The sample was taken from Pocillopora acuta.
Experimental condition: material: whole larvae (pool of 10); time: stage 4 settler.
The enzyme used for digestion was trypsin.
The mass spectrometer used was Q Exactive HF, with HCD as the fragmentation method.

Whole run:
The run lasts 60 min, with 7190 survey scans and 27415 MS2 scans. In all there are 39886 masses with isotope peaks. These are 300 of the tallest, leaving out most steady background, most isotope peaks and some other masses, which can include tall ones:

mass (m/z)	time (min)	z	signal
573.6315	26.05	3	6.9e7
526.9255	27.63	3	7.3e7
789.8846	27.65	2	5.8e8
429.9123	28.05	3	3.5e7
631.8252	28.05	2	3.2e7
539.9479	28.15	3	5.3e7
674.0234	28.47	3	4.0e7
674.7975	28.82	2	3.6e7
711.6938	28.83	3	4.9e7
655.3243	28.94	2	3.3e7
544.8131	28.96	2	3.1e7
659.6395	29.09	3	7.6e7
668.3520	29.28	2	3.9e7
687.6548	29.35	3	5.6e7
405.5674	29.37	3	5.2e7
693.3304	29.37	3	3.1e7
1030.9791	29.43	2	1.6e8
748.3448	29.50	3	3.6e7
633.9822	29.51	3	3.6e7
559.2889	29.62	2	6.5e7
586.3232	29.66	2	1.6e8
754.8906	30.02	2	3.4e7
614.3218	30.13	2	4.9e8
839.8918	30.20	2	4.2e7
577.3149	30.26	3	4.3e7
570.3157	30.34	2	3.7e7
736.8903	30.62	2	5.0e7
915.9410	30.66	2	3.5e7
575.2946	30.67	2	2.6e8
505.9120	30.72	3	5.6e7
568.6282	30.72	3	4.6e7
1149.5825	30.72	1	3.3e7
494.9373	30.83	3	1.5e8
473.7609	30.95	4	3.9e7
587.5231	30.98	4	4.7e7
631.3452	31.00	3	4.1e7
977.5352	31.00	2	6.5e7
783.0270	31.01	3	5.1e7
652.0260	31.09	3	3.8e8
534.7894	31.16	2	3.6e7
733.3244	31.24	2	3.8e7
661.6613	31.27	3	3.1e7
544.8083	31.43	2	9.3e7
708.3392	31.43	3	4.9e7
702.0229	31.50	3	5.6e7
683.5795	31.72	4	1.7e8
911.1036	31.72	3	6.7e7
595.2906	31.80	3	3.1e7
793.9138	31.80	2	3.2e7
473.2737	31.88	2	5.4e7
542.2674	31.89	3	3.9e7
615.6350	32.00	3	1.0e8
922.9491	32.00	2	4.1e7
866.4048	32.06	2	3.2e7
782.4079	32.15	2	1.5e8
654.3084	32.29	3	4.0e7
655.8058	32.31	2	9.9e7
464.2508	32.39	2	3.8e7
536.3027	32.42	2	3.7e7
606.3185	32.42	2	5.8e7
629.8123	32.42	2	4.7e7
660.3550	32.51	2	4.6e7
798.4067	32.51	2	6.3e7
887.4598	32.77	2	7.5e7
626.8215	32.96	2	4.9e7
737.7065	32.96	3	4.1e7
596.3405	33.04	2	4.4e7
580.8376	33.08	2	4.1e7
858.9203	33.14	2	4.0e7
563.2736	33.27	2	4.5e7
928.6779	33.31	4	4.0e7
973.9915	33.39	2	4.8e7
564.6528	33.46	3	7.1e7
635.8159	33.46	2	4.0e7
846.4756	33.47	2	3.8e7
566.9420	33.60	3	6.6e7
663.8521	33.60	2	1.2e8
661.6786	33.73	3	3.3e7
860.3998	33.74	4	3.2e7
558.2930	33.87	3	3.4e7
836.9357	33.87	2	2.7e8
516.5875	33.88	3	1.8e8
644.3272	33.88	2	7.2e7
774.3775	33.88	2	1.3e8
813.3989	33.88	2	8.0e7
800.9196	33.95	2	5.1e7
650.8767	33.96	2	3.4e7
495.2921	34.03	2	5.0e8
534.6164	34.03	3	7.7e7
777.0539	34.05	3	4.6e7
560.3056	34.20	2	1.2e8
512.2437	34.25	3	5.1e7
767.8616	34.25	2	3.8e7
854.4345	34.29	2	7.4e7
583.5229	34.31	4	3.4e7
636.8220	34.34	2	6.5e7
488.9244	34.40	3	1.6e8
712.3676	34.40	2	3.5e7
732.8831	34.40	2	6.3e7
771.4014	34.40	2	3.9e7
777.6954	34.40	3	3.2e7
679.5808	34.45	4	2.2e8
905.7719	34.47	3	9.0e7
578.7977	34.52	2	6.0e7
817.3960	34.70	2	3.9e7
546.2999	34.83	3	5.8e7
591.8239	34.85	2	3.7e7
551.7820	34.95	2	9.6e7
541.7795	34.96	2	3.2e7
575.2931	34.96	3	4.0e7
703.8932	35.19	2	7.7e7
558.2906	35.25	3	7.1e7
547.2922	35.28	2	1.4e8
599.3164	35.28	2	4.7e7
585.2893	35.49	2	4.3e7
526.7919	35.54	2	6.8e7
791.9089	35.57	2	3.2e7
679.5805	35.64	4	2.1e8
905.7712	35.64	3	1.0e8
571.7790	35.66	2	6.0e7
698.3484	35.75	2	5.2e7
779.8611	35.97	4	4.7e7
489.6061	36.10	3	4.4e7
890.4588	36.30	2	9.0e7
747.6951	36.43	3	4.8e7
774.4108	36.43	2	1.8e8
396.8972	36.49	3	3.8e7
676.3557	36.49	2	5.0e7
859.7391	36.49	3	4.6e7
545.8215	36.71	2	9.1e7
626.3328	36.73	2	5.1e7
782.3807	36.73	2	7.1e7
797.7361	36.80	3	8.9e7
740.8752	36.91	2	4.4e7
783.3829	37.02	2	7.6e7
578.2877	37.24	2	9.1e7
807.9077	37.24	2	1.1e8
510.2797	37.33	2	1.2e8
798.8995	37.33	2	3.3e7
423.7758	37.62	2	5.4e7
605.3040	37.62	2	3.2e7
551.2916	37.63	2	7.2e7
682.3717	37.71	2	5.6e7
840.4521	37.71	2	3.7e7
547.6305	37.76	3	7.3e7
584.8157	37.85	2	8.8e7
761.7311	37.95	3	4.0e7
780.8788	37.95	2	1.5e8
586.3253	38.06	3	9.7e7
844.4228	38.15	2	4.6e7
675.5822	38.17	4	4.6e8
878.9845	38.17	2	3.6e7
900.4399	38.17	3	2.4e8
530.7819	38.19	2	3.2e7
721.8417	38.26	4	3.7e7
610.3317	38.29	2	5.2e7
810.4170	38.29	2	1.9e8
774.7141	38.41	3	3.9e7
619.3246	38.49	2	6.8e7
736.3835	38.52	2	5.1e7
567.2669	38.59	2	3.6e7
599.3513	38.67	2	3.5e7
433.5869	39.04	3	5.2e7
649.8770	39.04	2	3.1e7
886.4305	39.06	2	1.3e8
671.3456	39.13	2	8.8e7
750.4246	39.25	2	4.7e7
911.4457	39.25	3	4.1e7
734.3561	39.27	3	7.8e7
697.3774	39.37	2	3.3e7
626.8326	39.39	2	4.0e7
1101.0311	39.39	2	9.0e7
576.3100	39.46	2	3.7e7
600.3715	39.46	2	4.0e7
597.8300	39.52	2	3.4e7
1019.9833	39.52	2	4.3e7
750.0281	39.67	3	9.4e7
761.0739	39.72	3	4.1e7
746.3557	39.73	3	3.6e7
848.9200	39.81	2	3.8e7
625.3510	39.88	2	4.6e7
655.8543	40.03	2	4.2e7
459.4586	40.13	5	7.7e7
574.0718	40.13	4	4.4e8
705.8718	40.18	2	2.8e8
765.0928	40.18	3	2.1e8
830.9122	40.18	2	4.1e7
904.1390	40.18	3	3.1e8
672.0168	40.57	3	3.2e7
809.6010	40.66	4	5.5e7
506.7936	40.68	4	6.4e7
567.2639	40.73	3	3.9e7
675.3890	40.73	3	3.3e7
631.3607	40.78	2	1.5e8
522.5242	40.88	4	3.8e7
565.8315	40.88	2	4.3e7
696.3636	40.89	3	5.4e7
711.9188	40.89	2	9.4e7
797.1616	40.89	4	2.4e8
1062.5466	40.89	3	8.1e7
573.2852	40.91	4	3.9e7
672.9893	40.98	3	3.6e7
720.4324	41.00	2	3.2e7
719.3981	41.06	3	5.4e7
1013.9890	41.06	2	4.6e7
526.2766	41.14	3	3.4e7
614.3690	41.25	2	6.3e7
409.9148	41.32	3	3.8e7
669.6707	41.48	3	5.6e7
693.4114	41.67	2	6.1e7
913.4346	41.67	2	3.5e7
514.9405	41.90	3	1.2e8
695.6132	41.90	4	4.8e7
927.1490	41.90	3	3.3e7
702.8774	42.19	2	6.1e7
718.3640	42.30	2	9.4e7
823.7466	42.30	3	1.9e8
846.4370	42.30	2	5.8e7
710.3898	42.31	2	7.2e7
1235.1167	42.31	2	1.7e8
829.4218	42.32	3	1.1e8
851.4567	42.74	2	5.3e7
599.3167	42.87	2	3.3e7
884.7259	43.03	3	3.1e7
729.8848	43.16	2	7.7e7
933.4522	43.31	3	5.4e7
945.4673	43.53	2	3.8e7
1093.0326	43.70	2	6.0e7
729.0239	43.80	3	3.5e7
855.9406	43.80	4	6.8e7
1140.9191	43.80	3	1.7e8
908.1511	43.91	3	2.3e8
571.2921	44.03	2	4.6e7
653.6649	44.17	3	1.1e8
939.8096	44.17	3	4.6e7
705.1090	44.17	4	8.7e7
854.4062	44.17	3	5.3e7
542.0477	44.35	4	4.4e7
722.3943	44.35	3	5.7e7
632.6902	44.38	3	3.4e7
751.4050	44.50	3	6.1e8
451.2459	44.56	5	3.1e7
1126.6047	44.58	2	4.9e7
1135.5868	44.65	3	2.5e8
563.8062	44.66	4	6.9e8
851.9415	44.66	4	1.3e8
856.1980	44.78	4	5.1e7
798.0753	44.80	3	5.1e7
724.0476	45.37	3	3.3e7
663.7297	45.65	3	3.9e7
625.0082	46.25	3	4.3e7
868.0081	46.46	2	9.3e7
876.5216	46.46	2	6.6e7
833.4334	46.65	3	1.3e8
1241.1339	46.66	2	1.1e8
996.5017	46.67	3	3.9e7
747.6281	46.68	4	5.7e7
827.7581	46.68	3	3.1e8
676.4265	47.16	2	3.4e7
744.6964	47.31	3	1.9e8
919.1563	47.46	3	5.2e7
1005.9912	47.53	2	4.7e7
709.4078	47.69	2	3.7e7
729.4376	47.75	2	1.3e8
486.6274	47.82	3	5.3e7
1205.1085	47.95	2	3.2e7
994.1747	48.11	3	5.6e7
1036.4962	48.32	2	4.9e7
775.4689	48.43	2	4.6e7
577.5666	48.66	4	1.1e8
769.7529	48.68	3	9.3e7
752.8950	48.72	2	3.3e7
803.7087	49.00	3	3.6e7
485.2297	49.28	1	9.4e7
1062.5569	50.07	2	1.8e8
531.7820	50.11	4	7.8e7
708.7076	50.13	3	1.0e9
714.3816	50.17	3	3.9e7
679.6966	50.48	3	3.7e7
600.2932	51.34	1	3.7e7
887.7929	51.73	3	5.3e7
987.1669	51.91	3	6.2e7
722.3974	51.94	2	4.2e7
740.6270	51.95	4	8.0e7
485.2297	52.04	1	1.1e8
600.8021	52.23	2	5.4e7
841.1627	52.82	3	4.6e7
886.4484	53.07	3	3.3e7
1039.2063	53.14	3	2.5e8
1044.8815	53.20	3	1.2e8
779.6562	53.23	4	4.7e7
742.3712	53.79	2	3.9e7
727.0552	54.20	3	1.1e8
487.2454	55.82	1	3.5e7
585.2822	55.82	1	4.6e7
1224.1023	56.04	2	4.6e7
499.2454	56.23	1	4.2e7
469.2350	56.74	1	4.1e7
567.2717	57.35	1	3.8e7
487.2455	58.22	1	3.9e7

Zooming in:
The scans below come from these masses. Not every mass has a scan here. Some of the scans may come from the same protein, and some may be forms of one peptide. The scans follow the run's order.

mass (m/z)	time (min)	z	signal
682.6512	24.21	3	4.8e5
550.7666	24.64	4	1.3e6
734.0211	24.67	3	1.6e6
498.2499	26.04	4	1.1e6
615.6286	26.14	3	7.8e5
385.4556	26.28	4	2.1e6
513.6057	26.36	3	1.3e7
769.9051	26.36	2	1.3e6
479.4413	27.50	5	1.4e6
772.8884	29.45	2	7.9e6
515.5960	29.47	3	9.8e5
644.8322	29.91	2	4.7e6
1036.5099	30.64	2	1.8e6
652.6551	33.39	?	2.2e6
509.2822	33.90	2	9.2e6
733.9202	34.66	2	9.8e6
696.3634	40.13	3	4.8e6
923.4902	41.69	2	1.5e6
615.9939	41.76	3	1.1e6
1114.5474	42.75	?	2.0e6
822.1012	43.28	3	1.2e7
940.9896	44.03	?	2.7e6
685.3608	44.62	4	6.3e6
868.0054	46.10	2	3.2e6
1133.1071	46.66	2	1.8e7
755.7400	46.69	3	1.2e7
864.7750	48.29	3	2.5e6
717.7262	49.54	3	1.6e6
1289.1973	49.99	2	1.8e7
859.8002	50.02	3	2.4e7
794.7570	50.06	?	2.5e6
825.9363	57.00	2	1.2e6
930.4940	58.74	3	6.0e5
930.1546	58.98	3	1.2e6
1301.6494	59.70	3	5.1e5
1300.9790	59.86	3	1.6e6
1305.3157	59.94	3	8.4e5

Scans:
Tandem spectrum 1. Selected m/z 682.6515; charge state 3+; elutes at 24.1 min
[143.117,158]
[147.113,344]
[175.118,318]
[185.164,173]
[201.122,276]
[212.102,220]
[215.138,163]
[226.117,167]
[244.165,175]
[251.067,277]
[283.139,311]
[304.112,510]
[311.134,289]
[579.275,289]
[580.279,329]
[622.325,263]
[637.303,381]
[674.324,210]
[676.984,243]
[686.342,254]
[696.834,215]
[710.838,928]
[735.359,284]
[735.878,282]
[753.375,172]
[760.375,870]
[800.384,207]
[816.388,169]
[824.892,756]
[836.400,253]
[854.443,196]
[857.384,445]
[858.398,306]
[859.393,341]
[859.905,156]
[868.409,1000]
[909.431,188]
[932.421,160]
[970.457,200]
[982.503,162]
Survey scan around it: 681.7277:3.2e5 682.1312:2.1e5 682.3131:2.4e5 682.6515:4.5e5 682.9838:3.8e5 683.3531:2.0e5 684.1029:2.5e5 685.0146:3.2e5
Best hit: (-17.03)-QAGASEVFNHREDGYVQR (fairly high)
Assigned peaks: y1 (175.118); y5 (622.325); y9++ (580.279); y10++ (637.303); y11++ (710.838); y12++ (760.375); y13++ (824.892); y14++ (868.409); b4 (311.134); a3 (212.102); a4 (283.139)

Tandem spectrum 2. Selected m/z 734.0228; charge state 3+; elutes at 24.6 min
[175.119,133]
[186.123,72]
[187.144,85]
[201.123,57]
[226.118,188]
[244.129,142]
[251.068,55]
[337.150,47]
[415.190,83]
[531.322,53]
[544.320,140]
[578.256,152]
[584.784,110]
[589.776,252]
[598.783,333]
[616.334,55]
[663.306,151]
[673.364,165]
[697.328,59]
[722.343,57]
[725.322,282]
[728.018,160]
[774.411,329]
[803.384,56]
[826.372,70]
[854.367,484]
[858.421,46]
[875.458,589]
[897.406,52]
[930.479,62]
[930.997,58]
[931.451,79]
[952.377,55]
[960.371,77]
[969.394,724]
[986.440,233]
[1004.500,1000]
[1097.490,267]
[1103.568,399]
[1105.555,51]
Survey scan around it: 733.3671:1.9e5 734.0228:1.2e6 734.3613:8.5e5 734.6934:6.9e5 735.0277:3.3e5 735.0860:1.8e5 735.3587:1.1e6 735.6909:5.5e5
Best hit: REEYFEDKVETTEQQIR (high)
Assigned peaks: y1 (175.119); y4 (544.320); y5 (673.364); y6 (774.411); y7 (875.458); y8 (1004.500); y9 (1103.568); y10++ (616.334); b3 (415.190); b4 (578.256); b5 (725.322); b6 (854.367); b7 (969.394); b8 (1097.490); b9++ (598.783); b10++ (663.306); y13-NH3++ (803.384); b7-NH3 (952.377); b9-H2O++ (589.776); a5 (697.328); a6 (826.372); precursor-H2O+++ (728.018); internal-DK (244.129)

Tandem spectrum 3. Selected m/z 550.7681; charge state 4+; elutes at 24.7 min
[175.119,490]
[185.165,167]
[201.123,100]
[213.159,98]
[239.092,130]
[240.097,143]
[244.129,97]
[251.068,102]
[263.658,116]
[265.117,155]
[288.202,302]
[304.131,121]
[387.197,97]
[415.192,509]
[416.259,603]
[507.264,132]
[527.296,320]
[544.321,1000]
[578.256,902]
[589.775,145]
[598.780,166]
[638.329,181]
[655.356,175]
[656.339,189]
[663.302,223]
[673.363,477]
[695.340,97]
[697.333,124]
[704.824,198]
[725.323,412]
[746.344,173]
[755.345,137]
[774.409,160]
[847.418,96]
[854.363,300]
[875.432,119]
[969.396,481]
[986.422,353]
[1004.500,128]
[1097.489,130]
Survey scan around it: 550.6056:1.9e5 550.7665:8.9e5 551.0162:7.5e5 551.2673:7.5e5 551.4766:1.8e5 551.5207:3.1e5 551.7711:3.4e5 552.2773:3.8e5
The same neutral mass as scan 2, at another charge and at about the same time. Shared peaks include that scan's b8, b9++, b10++, y1, y4, y5, y6 and y8.
Best hit: REEYFEDKVETTEQQIR (high)
Assigned peaks: y1 (175.119); y2 (288.202); y3 (416.259); y4 (544.321); y5 (673.363); y6 (774.409); y8 (1004.500); b3 (415.192); b4 (578.256); b5 (725.323); b6 (854.363); b7 (969.396); b8 (1097.489); b9++ (598.780); b10++ (663.302); y4-NH3 (527.296); y5-H2O (655.356); y5-NH3 (656.339); b9-H2O++ (589.775); b11-H2O++ (704.824); b12-H2O++ (755.345); a3 (387.197); a5 (697.333); internal-DK (244.129)

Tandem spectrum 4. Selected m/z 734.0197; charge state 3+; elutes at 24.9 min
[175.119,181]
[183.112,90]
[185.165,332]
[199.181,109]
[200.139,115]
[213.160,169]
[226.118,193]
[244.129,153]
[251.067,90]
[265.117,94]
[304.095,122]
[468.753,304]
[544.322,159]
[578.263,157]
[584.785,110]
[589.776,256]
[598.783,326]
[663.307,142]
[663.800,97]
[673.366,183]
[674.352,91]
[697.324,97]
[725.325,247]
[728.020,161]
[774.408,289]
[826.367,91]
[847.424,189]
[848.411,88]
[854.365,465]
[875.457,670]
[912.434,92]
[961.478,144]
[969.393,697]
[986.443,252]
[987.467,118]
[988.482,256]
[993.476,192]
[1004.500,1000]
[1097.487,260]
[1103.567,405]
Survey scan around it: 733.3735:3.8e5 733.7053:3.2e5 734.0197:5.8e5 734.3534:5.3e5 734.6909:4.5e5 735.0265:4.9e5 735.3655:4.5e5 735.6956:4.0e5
Same neutral mass as scan 3, at another charge and at about the same time. Shared peaks include scan 3's b8, b9++, b10++, y1, y4, y5, y6 and y8.
Best hit: REEYFEDKVETTEQQIR (high)
Assigned peaks: y1 (175.119); y4 (544.322); y5 (673.366); y6 (774.408); y7 (875.457); y8 (1004.500); y9 (1103.567); b4 (578.263); b5 (725.325); b6 (854.365); b7 (969.393); b8 (1097.487); b9++ (598.783); b10++ (663.307); y8-NH3 (987.467); b9-H2O++ (589.776); a6 (826.367); precursor-H2O+++ (728.020); internal-DK (244.129)

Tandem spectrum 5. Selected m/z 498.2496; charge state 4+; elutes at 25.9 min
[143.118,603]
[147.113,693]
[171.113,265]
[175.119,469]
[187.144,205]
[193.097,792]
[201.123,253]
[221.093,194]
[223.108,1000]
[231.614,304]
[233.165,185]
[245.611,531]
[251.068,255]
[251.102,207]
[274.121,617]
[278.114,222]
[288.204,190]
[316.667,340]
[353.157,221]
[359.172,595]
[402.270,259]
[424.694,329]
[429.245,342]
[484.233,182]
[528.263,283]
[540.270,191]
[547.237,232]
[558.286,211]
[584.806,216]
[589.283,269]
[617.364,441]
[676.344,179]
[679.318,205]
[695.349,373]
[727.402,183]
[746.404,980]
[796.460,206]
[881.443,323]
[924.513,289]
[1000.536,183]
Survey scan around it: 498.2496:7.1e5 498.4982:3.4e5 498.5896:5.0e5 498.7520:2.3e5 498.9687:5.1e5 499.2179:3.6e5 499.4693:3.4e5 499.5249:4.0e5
Best hit: HGTGHGIGMFLSVHEGPQK selected as M+1 (high)
Assigned peaks: y1 (147.113); y4 (429.245); y5 (558.286); y6 (695.349); y8 (881.443); b4 (353.157); b5++ (245.611); b6 (547.237); b6++ (274.121); b8++ (359.172); b9++ (424.694); y5-H2O (540.270); b12-H2O++ (589.283)

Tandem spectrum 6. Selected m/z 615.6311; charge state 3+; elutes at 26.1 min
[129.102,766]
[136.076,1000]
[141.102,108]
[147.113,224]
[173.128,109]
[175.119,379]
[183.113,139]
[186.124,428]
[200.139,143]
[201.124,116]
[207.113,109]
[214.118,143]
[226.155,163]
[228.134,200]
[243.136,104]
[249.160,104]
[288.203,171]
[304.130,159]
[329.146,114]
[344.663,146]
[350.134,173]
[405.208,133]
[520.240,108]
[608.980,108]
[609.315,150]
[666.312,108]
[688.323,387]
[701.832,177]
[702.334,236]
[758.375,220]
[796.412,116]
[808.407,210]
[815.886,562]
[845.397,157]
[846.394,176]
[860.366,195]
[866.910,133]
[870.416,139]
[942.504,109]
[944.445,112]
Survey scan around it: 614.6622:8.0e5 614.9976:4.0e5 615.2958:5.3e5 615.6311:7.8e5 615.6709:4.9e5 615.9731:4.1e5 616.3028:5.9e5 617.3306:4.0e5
Best hit: NVDLASLRDPQDDTER selected as M+1 (fairly high)
Assigned peaks: y1 (175.119); y3 (405.208); y4 (520.240); y7 (860.366); y11++ (666.312); y12++ (701.832); y13++ (758.375); y14++ (815.886); b2 (214.118); b3 (329.146); a2 (186.124); y12++ isotope (702.334)

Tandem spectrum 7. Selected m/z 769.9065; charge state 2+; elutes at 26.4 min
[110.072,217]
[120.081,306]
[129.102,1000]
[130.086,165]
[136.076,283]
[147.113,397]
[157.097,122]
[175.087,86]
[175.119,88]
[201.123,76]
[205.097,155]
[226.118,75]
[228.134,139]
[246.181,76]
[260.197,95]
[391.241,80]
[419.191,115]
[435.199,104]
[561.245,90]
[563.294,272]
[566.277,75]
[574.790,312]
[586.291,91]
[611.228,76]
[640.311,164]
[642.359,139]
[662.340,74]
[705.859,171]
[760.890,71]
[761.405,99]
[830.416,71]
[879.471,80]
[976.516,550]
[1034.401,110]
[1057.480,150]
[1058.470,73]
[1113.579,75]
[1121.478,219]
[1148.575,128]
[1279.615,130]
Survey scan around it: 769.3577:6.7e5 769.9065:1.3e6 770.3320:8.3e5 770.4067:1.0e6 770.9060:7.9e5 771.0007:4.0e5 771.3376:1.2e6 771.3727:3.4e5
Best hit: KPAEHPPYIDMIK (high)
Assigned peaks: y1 (147.113); y2 (260.197); y3 (391.241); y7 (879.471); y8 (976.516); y9 (1113.579); y12++ (705.859); b5 (563.294); b10 (1148.575); b10++ (574.790); b11 (1279.615); b11++ (640.311); y1-H2O (129.102); y1-NH3 (130.086); b10-NH3++ (566.277); internal-PAEH (435.199); internal-PPYID (586.291); immonium H (110.072); immonium Y (136.076)

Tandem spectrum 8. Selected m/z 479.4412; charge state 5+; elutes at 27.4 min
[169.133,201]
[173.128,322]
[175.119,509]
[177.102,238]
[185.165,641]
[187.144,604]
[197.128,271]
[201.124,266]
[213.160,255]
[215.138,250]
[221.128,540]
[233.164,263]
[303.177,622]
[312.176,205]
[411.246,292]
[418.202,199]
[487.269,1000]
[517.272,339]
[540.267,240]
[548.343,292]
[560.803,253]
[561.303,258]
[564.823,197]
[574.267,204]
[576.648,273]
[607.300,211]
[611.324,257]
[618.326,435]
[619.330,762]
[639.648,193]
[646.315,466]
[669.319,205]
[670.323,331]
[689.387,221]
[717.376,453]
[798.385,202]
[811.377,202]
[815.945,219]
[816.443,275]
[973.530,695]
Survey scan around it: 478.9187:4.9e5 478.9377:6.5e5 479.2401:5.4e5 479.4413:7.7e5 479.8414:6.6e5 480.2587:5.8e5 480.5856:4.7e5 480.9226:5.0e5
Best hit: AGFLSPVVGHEYSLHQASEAHR selected as M+1 (fairly high)
Assigned peaks: y1 (175.119); y2 (312.176); y6 (670.323); y7 (798.385); y14++ (811.377); y15+++ (574.267); y16+++ (607.300); y17+++ (639.648)

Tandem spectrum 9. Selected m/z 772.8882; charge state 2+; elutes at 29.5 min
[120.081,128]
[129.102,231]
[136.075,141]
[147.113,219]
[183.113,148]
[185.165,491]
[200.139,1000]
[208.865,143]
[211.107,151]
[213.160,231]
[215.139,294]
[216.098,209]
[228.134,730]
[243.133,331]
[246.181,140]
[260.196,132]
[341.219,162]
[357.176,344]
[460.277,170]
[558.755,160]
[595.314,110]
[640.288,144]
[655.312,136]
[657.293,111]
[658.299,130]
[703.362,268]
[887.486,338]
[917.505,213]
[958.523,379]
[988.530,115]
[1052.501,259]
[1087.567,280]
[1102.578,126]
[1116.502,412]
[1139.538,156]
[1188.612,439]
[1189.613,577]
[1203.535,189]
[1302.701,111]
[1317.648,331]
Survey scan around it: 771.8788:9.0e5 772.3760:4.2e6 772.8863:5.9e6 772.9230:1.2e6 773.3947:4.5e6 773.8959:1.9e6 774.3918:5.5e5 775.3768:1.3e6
Best hit: NLETEAIANEAEIK (fairly high)
Assigned peaks: y1 (147.113); y2 (260.196); y4 (460.277); y6 (703.362); y8 (887.486); y9 (958.523); y10 (1087.567); y11 (1188.612); y12 (1317.648); b2 (228.134); b3 (357.176); b6 (658.299); y1-H2O (129.102); b2-NH3 (211.107); b6-H2O (640.288); a2 (200.139); internal-LE-CO (215.139); internal-LE (243.133); y11 isotope (1189.613)

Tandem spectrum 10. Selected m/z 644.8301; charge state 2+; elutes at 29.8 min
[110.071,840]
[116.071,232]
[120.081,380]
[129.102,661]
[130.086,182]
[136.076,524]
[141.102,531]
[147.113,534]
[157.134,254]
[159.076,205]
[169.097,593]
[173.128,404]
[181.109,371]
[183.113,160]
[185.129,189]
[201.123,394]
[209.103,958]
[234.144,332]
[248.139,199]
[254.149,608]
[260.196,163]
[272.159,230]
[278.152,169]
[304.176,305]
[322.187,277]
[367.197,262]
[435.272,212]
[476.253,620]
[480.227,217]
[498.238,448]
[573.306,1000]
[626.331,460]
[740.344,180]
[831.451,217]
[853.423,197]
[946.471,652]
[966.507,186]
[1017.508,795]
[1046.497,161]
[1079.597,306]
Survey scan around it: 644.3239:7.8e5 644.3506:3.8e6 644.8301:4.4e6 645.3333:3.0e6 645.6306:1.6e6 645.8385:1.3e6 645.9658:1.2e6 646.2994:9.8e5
Best hit: ASLADDEVEVLK (fairly high)
Assigned peaks: y1 (147.113); y2 (260.196); y7 (831.451); y8 (946.471); y9 (1017.508); b2 (159.076); b3 (272.159); y1-H2O (129.102); y1-NH3 (130.086); b3-H2O (254.149)
Apparently also in the isolation window: HALIIYDDLSK (2+), giving b2 (209.103); y2 (234.144); b3 (322.187); b4 (435.272); y6 (740.344); y7 (853.423); y8 (966.507); y9 (1079.597)

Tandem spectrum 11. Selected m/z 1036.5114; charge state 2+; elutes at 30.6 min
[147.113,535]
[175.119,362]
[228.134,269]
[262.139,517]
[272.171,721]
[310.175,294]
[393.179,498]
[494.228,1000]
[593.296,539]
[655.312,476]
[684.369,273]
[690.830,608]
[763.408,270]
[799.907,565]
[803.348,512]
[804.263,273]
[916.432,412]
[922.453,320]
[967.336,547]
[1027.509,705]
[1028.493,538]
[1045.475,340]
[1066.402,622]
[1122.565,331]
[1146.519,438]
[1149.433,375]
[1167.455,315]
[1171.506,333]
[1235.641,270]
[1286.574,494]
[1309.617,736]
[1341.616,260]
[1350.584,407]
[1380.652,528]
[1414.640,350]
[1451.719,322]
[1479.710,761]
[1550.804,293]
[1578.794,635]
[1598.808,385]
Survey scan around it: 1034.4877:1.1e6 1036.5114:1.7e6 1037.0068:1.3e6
Best hit: RPYISGFTGSAGDAVVTMDK (fairly high)
Assigned peaks: y1 (147.113); y2 (262.139); y3 (393.179); y4 (494.228); y5 (593.296); y7 (763.408); b13 (1309.617); b13++ (655.312); b14 (1380.652); b14++ (690.830); b15 (1479.710); b16 (1578.794); a15 (1451.719); a16 (1550.804); precursor-H2O++ (1027.509)

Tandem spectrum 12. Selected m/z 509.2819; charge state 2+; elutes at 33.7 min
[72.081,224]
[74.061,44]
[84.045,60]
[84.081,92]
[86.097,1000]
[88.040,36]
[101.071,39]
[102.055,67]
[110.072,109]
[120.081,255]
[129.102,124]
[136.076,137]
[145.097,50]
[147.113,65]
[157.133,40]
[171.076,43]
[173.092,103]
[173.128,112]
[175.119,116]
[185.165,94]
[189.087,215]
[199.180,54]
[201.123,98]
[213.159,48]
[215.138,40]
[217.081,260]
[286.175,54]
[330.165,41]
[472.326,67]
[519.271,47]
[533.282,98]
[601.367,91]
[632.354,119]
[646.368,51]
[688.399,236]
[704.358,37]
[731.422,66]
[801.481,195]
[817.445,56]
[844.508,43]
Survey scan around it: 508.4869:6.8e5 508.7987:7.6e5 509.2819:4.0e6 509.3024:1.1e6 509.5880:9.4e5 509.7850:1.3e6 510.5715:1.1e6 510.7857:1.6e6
Best hit: SELSELLAR (high)
Assigned peaks: y1 (175.119); y4 (472.326); y5 (601.367); y6 (688.399); y7 (801.481); b2 (217.081); b3 (330.165); a2 (189.087); internal-LS-CO (173.128); internal-LS (201.123); immonium E-H2O (84.045); immonium L/I (86.097); immonium E (102.055)

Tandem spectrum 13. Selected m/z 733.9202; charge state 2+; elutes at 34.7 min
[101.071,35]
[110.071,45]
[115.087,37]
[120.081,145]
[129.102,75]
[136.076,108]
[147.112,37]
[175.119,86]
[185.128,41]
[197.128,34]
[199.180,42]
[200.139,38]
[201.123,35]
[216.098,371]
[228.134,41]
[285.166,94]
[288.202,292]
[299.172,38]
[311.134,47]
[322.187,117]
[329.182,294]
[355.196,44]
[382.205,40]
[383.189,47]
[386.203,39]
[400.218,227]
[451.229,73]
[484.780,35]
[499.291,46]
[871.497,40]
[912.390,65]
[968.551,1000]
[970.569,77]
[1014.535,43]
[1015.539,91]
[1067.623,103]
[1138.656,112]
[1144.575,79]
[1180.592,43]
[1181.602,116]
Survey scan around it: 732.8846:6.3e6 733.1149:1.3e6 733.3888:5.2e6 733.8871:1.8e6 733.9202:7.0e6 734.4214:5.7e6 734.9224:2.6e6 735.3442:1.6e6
Best hit: TNIAVPAQGIVDIR (high)
Assigned peaks: y1 (175.119); y2 (288.202); y8 (871.497); y9 (968.551); y9++ (484.780); y10 (1067.623); y11 (1138.656); b2 (216.098); b3 (329.182); b4 (400.218); b5 (499.291); y3-NH3 (386.203); b4-H2O (382.205); b4-NH3 (383.189); internal-IA (185.128); internal-VP (197.128); internal-NI-CO (200.139); internal-NI (228.134); internal-NIA (299.172); immonium Q (101.071)
Apparently also in the isolation window: AGRPLSGFIDEFR (2+), giving b3 (285.166); y2 (322.187); y3 (451.229); b10 (1014.535); y10 (1180.592)

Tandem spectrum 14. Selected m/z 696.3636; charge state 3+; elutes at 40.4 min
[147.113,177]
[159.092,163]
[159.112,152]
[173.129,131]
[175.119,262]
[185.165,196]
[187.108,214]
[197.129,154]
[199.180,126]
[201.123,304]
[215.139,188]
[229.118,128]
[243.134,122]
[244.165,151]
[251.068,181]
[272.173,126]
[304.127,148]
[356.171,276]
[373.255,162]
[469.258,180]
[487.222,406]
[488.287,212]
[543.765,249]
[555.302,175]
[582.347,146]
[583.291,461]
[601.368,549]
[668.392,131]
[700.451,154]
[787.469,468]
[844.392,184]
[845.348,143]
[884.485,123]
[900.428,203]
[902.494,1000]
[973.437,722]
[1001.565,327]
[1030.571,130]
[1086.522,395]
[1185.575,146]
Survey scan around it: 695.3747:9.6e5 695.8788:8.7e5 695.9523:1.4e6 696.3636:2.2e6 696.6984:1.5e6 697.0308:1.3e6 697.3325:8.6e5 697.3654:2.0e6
Best hit: no confident match

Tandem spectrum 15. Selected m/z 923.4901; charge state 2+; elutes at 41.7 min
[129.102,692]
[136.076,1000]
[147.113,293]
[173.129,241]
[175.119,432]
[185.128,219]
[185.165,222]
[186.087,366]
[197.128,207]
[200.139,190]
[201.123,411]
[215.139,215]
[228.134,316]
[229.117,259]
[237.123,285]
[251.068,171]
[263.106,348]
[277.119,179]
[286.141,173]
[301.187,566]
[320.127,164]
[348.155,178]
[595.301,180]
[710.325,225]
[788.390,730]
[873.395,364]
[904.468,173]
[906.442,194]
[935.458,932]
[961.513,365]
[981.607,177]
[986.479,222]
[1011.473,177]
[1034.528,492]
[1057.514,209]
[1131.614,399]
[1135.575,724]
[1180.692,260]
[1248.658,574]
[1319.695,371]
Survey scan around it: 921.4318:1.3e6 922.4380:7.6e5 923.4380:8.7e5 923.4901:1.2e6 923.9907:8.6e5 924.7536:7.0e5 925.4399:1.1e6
Best hit: GQIDLALTVFPETTQGR (high)
Assigned peaks: y1 (175.119); y7 (788.390); y8 (935.458); y9 (1034.528); y10 (1135.575); y11 (1248.658); y12 (1319.695); b2 (186.087)

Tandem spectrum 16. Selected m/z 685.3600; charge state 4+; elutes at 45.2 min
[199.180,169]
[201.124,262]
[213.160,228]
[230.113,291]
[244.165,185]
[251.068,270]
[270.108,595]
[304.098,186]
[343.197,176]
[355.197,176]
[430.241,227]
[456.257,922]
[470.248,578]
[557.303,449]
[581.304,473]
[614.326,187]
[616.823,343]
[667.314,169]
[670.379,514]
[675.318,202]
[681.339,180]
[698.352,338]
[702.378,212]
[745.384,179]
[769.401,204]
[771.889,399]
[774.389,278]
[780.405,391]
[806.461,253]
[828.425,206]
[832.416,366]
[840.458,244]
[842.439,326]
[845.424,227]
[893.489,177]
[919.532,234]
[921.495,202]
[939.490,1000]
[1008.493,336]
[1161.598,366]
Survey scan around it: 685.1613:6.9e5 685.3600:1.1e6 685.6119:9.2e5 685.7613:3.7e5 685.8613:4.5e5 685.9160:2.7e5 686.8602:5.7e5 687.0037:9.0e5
Best hit: TQLVDLIGDQLFYAPSHAVADIHSK (fairly high)
Assigned peaks: y8 (840.458); y11 (1161.598); y11++ (581.304); y12++ (616.823); y13++ (698.352); y14++ (771.889); y15++ (828.425); b2 (230.113); b3 (343.197); b6 (670.379)

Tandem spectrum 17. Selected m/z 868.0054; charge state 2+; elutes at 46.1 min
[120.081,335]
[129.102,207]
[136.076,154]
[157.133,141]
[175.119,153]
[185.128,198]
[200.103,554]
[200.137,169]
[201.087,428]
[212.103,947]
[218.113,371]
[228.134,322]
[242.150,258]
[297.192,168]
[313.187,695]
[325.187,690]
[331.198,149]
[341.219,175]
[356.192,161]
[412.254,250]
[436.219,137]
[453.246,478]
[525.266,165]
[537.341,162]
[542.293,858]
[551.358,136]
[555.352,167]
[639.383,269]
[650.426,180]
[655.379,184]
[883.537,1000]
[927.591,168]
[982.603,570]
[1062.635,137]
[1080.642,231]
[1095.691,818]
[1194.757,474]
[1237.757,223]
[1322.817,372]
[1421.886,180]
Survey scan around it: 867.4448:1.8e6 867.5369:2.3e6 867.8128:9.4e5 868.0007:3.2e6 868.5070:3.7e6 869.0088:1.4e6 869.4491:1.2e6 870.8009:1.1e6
Best hit: LLAGVTIAQGGVLPNIQA (fairly high)
Assigned peaks: y2 (218.113); y3 (331.198); y5 (542.293); y6 (655.379); b6 (555.352); b12 (1080.642); y2-H2O (200.103); y2-NH3 (201.087); y5-NH3 (525.266); b6-H2O (537.341); b7-H2O (650.426); b12-H2O (1062.635); internal-AGV (228.134); internal-LAG (242.150); internal-LPN (325.187); internal-LAGV (341.219); internal-NIQ (356.192); internal-PNIQ (453.246)
Apparently also in the isolation window: AIQVQVIVPINITGIR (2+), giving y1 (175.119); b2 (185.128); b3 (313.187); b4 (412.254); b6 (639.383); y8 (883.537); y9 (982.603); y10 (1095.691); y11 (1194.757); y12 (1322.817); y13 (1421.886)

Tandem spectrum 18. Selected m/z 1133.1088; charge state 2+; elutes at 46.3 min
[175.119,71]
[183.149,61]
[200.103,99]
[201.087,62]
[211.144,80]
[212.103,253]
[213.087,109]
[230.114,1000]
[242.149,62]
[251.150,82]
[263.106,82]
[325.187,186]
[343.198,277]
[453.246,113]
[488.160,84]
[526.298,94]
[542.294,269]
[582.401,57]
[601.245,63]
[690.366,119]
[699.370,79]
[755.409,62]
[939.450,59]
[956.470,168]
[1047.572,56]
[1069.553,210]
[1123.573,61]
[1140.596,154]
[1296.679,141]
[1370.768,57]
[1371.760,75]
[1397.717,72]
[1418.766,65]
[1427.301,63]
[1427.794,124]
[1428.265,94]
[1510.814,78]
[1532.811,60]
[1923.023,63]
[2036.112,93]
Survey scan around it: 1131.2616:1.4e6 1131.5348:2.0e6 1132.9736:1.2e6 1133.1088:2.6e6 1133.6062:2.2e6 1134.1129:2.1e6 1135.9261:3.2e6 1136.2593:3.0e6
Best hit: NDEELNKLLAGVTIAQGGVLPN (fairly high)
Assigned peaks: y2 (230.114); y3 (343.198); y8 (755.409); b4 (488.160); b5 (601.245); b8 (956.470); b9 (1069.553); b10 (1140.596); b12 (1296.679); b13 (1397.717); b13++ (699.370); b14 (1510.814); b19 (1923.023); b20 (2036.112); y2-H2O (212.103); y2-NH3 (213.087); y3-H2O (325.187); b8-NH3 (939.450); b10-NH3 (1123.573); b13-H2O++ (690.366); internal-LP-CO (183.149); internal-AQ (200.103); internal-LP (211.144); internal-LAG (242.149)

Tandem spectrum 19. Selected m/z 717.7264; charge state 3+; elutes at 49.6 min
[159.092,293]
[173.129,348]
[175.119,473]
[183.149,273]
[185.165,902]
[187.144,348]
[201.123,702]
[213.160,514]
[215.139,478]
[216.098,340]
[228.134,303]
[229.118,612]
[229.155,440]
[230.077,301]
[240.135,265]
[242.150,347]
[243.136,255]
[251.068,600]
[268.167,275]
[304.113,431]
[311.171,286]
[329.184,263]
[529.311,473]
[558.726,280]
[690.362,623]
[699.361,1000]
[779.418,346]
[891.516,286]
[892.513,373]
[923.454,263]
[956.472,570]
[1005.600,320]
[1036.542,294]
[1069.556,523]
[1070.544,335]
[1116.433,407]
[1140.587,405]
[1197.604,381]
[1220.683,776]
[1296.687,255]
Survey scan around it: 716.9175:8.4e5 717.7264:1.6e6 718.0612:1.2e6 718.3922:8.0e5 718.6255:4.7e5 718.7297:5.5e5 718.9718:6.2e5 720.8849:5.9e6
Against scan 18, the neutral mass is about 114.05 Da lighter. Recurring here: that scan's b8, b9, b10, b12 and b13++. Shifted by that mass: that scan's y3 to 229.155 (y2 here).
Best hit: NDEELNKLLAGVTIAQGGVLP (fairly high)
Assigned peaks: y2 (229.155); b2 (230.077); b8 (956.472); b9 (1069.556); b10 (1140.587); b11 (1197.604); b12 (1296.687); b13++ (699.361); b13-H2O++ (690.362); internal-AGV (228.134); internal-LAG (242.150); internal-AGVT (329.184)

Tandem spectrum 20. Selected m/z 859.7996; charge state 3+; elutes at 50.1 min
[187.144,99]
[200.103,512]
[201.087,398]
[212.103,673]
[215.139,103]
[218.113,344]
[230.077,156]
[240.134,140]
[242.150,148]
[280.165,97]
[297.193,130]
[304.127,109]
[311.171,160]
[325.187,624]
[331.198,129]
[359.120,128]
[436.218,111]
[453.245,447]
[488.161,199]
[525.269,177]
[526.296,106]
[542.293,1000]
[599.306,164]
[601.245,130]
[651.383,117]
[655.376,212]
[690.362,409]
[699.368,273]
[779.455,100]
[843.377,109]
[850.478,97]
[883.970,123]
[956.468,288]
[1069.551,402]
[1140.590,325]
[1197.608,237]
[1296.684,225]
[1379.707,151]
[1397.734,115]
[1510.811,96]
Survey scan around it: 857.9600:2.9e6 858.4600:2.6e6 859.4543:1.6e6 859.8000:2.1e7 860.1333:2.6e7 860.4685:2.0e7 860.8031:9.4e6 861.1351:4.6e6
Compared with scan 18, this peptide measures about 312.17 Da heavier. Shared peaks include that scan's b5, b8, b9, b10, b12, b13, b13++ and b14. Shifted by that mass: scan 18's y2 to 542.293 (y5 here), y3 to 655.376 (y6 here).
Best hit: NDEELNKLLAGVTIAQGGVLPNIQA (high)
Assigned peaks: y2 (218.113); y3 (331.198); y5 (542.293); y6 (655.376); b2 (230.077); b3 (359.120); b4 (488.161); b5 (601.245); b7 (843.377); b8 (956.468); b9 (1069.551); b10 (1140.590); b11 (1197.608); b11++ (599.306); b12 (1296.684); b13 (1397.734); b13++ (699.368); b14 (1510.811); b17++ (883.970); y2-H2O (200.103); y2-NH3 (201.087); y5-NH3 (525.269); b13-H2O (1379.707); b13-H2O++ (690.362); internal-TI-CO (187.144); internal-PN (212.103); internal-TI (215.139); internal-IQ (242.150); internal-LPN (325.187); internal-PNIQ (453.245)

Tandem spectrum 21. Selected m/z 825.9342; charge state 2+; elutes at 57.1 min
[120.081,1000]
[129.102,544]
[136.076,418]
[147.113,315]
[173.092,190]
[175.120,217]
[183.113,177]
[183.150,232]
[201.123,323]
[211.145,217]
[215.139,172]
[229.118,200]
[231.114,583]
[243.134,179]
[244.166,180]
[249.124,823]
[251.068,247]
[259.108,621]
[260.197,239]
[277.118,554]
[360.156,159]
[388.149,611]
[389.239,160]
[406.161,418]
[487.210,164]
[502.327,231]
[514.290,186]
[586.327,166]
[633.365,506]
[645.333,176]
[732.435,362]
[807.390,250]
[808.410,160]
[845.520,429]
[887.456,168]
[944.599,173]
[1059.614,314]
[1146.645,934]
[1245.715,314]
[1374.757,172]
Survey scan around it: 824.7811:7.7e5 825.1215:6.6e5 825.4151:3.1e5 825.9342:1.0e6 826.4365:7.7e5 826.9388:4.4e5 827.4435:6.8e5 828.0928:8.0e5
Best hit: EFEVSDVLVMLEIK (high)
Assigned peaks: y1 (147.113); y2 (260.197); y3 (389.239); y4 (502.327); y5 (633.365); y6 (732.435); y7 (845.520); y9 (1059.614); y10 (1146.645); y11 (1245.715); y12 (1374.757); b2 (277.118); b3 (406.161); y1-H2O (129.102); b2-H2O (259.108); b3-H2O (388.149); a2 (249.124); internal-EV-CO (201.123); internal-LE-CO (215.139); internal-EV (229.118); internal-LE (243.134); immonium F (120.081)

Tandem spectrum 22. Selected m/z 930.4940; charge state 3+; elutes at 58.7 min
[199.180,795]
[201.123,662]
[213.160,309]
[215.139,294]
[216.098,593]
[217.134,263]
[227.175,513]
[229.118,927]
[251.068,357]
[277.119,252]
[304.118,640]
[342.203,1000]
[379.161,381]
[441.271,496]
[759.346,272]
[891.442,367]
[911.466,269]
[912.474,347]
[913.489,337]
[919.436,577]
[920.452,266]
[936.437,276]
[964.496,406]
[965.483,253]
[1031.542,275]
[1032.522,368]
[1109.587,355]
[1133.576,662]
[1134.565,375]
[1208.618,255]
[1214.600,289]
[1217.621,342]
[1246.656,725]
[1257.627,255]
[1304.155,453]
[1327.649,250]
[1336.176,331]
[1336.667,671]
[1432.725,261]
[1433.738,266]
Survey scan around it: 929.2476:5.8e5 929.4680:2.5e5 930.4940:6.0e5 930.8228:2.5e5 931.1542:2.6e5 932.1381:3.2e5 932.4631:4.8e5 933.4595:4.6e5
Best hit: LLESEGVEVLTSVSHTLYDIDEVIK selected as M+1 (low)
Assigned peaks: y10 (1208.618); y12 (1432.725); b2 (227.175); a2 (199.180); y12 isotope (1433.738)

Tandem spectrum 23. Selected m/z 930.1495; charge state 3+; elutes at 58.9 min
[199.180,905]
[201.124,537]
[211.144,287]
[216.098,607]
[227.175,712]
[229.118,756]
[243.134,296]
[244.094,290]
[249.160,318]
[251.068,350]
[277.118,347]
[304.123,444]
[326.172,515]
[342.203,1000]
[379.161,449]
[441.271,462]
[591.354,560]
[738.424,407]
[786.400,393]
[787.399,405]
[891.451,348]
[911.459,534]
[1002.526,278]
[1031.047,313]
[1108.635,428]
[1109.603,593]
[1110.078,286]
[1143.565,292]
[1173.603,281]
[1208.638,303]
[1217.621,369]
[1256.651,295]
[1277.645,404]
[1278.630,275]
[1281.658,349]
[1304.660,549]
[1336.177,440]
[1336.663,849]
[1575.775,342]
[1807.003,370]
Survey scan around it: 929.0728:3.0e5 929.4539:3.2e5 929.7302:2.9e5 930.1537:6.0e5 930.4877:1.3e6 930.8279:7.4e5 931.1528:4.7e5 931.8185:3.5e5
Best hit: LLESEGVEVLTSVSHTLYDIDEVIK (low); else EFIAESKPDFIINSIANLPDLLSNGA (very low)
The fragments do not clearly separate these candidates.
Assigned peaks, assuming the first: y10 (1208.638); y18++ (1031.047); y21++ (1173.603); y23++ (1281.658); b2 (227.175); a2 (199.180)

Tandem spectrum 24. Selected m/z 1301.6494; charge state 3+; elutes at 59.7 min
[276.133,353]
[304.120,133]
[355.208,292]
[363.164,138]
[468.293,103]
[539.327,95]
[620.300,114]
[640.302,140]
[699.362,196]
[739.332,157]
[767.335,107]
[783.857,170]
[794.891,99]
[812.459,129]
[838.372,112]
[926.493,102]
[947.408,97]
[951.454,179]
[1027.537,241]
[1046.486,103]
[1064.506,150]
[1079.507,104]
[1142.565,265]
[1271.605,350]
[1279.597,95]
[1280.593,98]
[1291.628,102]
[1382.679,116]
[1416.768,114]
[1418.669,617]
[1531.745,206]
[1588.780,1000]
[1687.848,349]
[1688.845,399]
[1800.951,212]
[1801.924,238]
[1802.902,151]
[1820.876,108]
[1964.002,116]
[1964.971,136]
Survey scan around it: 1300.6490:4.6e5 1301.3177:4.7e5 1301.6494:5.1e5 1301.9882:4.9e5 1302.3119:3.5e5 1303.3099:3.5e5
Best hit: FQSSAVM(+15.99)ALQEASEAYLVGLFEDTNLC(+57.02)AIHAKRSK selected as M+2 (low)
Assigned peaks: b2 (276.133); b3 (363.164); b6 (620.300); b7 (767.335); b8 (838.372); b9 (951.454); b10 (1079.507); b12 (1279.597); y6-NH3++ (355.208); b12 isotope (1280.593)

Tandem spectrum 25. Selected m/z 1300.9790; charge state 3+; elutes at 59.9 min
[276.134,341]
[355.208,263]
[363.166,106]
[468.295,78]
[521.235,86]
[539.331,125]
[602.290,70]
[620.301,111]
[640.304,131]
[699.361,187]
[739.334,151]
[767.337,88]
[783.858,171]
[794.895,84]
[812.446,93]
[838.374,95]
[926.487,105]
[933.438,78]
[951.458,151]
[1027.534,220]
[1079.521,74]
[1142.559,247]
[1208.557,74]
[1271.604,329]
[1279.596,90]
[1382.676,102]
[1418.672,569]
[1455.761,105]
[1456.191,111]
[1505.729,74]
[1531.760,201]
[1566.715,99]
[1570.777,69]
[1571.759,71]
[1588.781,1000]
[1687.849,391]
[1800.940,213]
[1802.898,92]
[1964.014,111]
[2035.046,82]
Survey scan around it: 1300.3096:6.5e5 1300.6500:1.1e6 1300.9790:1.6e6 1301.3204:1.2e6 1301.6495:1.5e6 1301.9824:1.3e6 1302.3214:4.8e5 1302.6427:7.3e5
Best hit: FQSSAVM(+15.99)ALQEASEAYLVGLFEDTNLC(+57.02)AIHAKRSK (fairly high)
Assigned peaks: b2 (276.134); b3 (363.166); b5 (521.235); b6 (620.301); b7 (767.337); b8 (838.374); b9 (951.458); b10 (1079.521); b11 (1208.557); b12 (1279.596); b15 (1566.715); y6-NH3++ (355.208); b6-H2O (602.290)

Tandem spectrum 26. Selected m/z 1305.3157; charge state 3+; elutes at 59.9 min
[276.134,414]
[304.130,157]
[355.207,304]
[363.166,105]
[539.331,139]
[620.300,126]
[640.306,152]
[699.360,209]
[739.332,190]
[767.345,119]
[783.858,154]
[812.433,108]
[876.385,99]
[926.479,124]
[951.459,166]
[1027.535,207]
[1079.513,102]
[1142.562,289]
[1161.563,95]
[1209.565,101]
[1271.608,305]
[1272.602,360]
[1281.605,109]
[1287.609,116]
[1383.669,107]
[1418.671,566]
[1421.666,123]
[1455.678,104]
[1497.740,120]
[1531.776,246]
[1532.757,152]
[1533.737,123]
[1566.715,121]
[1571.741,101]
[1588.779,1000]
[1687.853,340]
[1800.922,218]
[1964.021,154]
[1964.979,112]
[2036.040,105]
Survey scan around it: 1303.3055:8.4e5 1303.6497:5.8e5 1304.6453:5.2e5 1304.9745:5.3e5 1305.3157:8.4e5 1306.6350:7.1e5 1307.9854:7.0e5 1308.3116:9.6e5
Best hit: DLRFQSSAVM(+15.99)ALQEASEAYLVGLFEDTNLC(+57.02)AIHAK (fairly high)
Assigned peaks: y3 (355.207); y5 (539.331); y6 (699.360); y7 (812.433); y8 (926.479); y9 (1027.535); y10 (1142.562); y11 (1271.608); y12 (1418.671); y13 (1531.776); y14 (1588.779); y15 (1687.853); y16 (1800.922); y17 (1964.021); y21++ (1161.563); y26++ (1455.678); y14-NH3 (1571.741); y23-NH3++ (1281.605); internal-FQ (276.134); internal-FQS (363.166); y11 isotope (1272.602)

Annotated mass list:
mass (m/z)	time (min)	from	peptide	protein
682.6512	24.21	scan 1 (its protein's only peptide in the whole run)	(-17.03)-QAGASEVFNHREDGYVQR	Enoyl reductase (ER) domain-containing protein (A0A3M6TZK8) (rests on one peptide)
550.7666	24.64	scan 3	REEYFEDKVETTEQQIR	Uncharacterized protein (A0A3M6TAZ4)
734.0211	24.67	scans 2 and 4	REEYFEDKVETTEQQIR	Uncharacterized protein (A0A3M6TAZ4)
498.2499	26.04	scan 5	HGTGHGIGMFLSVHEGPQK selected as M+1	Uncharacterized protein (A0AAU9VQF5)
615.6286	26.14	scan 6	NVDLASLRDPQDDTER selected as M+1	-
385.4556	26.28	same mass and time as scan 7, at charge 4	KPAEHPPYIDMIK	H15 domain-containing protein (A0AAU9WG57)
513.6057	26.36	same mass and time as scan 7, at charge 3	KPAEHPPYIDMIK	H15 domain-containing protein (A0AAU9WG57)
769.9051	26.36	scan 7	KPAEHPPYIDMIK	H15 domain-containing protein (A0AAU9WG57)
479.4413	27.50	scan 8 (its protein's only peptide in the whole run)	AGFLSPVVGHEYSLHQASEAHR selected as M+1	Enoyl reductase (ER) domain-containing protein (A0A3M6TZK8) (rests on one peptide)
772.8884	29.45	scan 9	NLETEAIANEAEIK	Uncharacterized protein (A0A3M6TAZ4)
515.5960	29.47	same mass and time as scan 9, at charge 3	NLETEAIANEAEIK	Uncharacterized protein (A0A3M6TAZ4)
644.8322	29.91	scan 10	ASLADDEVEVLK	Uncharacterized protein (A0A3M6TAZ4)
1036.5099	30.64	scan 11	RPYISGFTGSAGDAVVTMDK	Uncharacterized protein (A0AAU9VQF5)
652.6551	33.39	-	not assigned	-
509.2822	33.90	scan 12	SELSELLAR	Uncharacterized protein (A0A3M6TAZ4)
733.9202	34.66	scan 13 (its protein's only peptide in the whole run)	TNIAVPAQGIVDIR	Transcriptional activator protein Pur-alpha (A0A3M6TA19) (rests on one peptide)
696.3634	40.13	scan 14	not assigned	-
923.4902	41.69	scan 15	GQIDLALTVFPETTQGR	Uncharacterized protein (A0AAU9VQF5)
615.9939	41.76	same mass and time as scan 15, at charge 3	GQIDLALTVFPETTQGR	Uncharacterized protein (A0AAU9VQF5)
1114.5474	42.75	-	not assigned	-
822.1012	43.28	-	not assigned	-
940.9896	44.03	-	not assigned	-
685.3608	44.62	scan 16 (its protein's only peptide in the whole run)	TQLVDLIGDQLFYAPSHAVADIHSK	Carboxylic ester hydrolase (A0A3M6UFV1) (rests on one peptide)
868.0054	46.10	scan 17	LLAGVTIAQGGVLPNIQA	H15 domain-containing protein (A0AAU9WG57)
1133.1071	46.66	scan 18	NDEELNKLLAGVTIAQGGVLPN	H15 domain-containing protein (A0AAU9WG57)
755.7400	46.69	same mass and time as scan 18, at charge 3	NDEELNKLLAGVTIAQGGVLPN	H15 domain-containing protein (A0AAU9WG57)
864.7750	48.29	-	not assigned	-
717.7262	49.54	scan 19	NDEELNKLLAGVTIAQGGVLP	H15 domain-containing protein (A0AAU9WG57)
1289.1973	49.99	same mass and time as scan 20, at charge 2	NDEELNKLLAGVTIAQGGVLPNIQA	H15 domain-containing protein (A0AAU9WG57)
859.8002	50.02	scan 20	NDEELNKLLAGVTIAQGGVLPNIQA	H15 domain-containing protein (A0AAU9WG57)
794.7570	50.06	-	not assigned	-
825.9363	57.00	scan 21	EFEVSDVLVMLEIK	Uncharacterized protein (A0A3M6TAZ4)
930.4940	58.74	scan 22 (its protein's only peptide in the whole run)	LLESEGVEVLTSVSHTLYDIDEVIK selected as M+1 (uncertain)	Photolyase/cryptochrome alpha/beta domain-containing protein (A0A3M6UPK5), if the peptide is right (rests on one peptide)
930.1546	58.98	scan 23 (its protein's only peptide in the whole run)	LLESEGVEVLTSVSHTLYDIDEVIK (uncertain)	Photolyase/cryptochrome alpha/beta domain-containing protein (A0A3M6UPK5), if the peptide is right (rests on one peptide)
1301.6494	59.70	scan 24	FQSSAVM(+15.99)ALQEASEAYLVGLFEDTNLC(+57.02)AIHAKRSK selected as M+2 (uncertain)	a variant or close relative of H15 domain-containing protein (A0AAU9WG57), if the peptide is right
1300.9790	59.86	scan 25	FQSSAVM(+15.99)ALQEASEAYLVGLFEDTNLC(+57.02)AIHAKRSK	a variant or close relative of H15 domain-containing protein (A0AAU9WG57)
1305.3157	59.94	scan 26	DLRFQSSAVM(+15.99)ALQEASEAYLVGLFEDTNLC(+57.02)AIHAK	H15 domain-containing protein (A0AAU9WG57)

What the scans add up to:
- Scans 1 and 8: 2 peptides of Enoyl reductase (ER) domain-containing protein (pdam_00007654, A0A3M6TZK8, Pocillopora damicornis). These scans cover residues 195-212 and 296-317 of its 333 residues.
- Scans 2, 3, 4, 9, 10, 12 and 21: 5 peptides of Uncharacterized protein (pdam_00015222, A0A3M6TAZ4, Pocillopora damicornis). These scans cover residues 36-47, 92-105, 132-140 and 175-205 of its 241 residues.
- Scans 5, 11 and 15: 3 peptides of Uncharacterized protein (PMEA_00000450, A0AAU9VQF5, Pocillopora meandrina). These scans cover residues 82-101, 476-492 and 511-529 of its 678 residues.
- Scans 7, 17, 18, 19, 20, 25 and 26: 7 peptides of H15 domain-containing protein (PMEA_00006914, A0AAU9WG57, Pocillopora meandrina) or of its close relatives. Scan 24 may belong here too.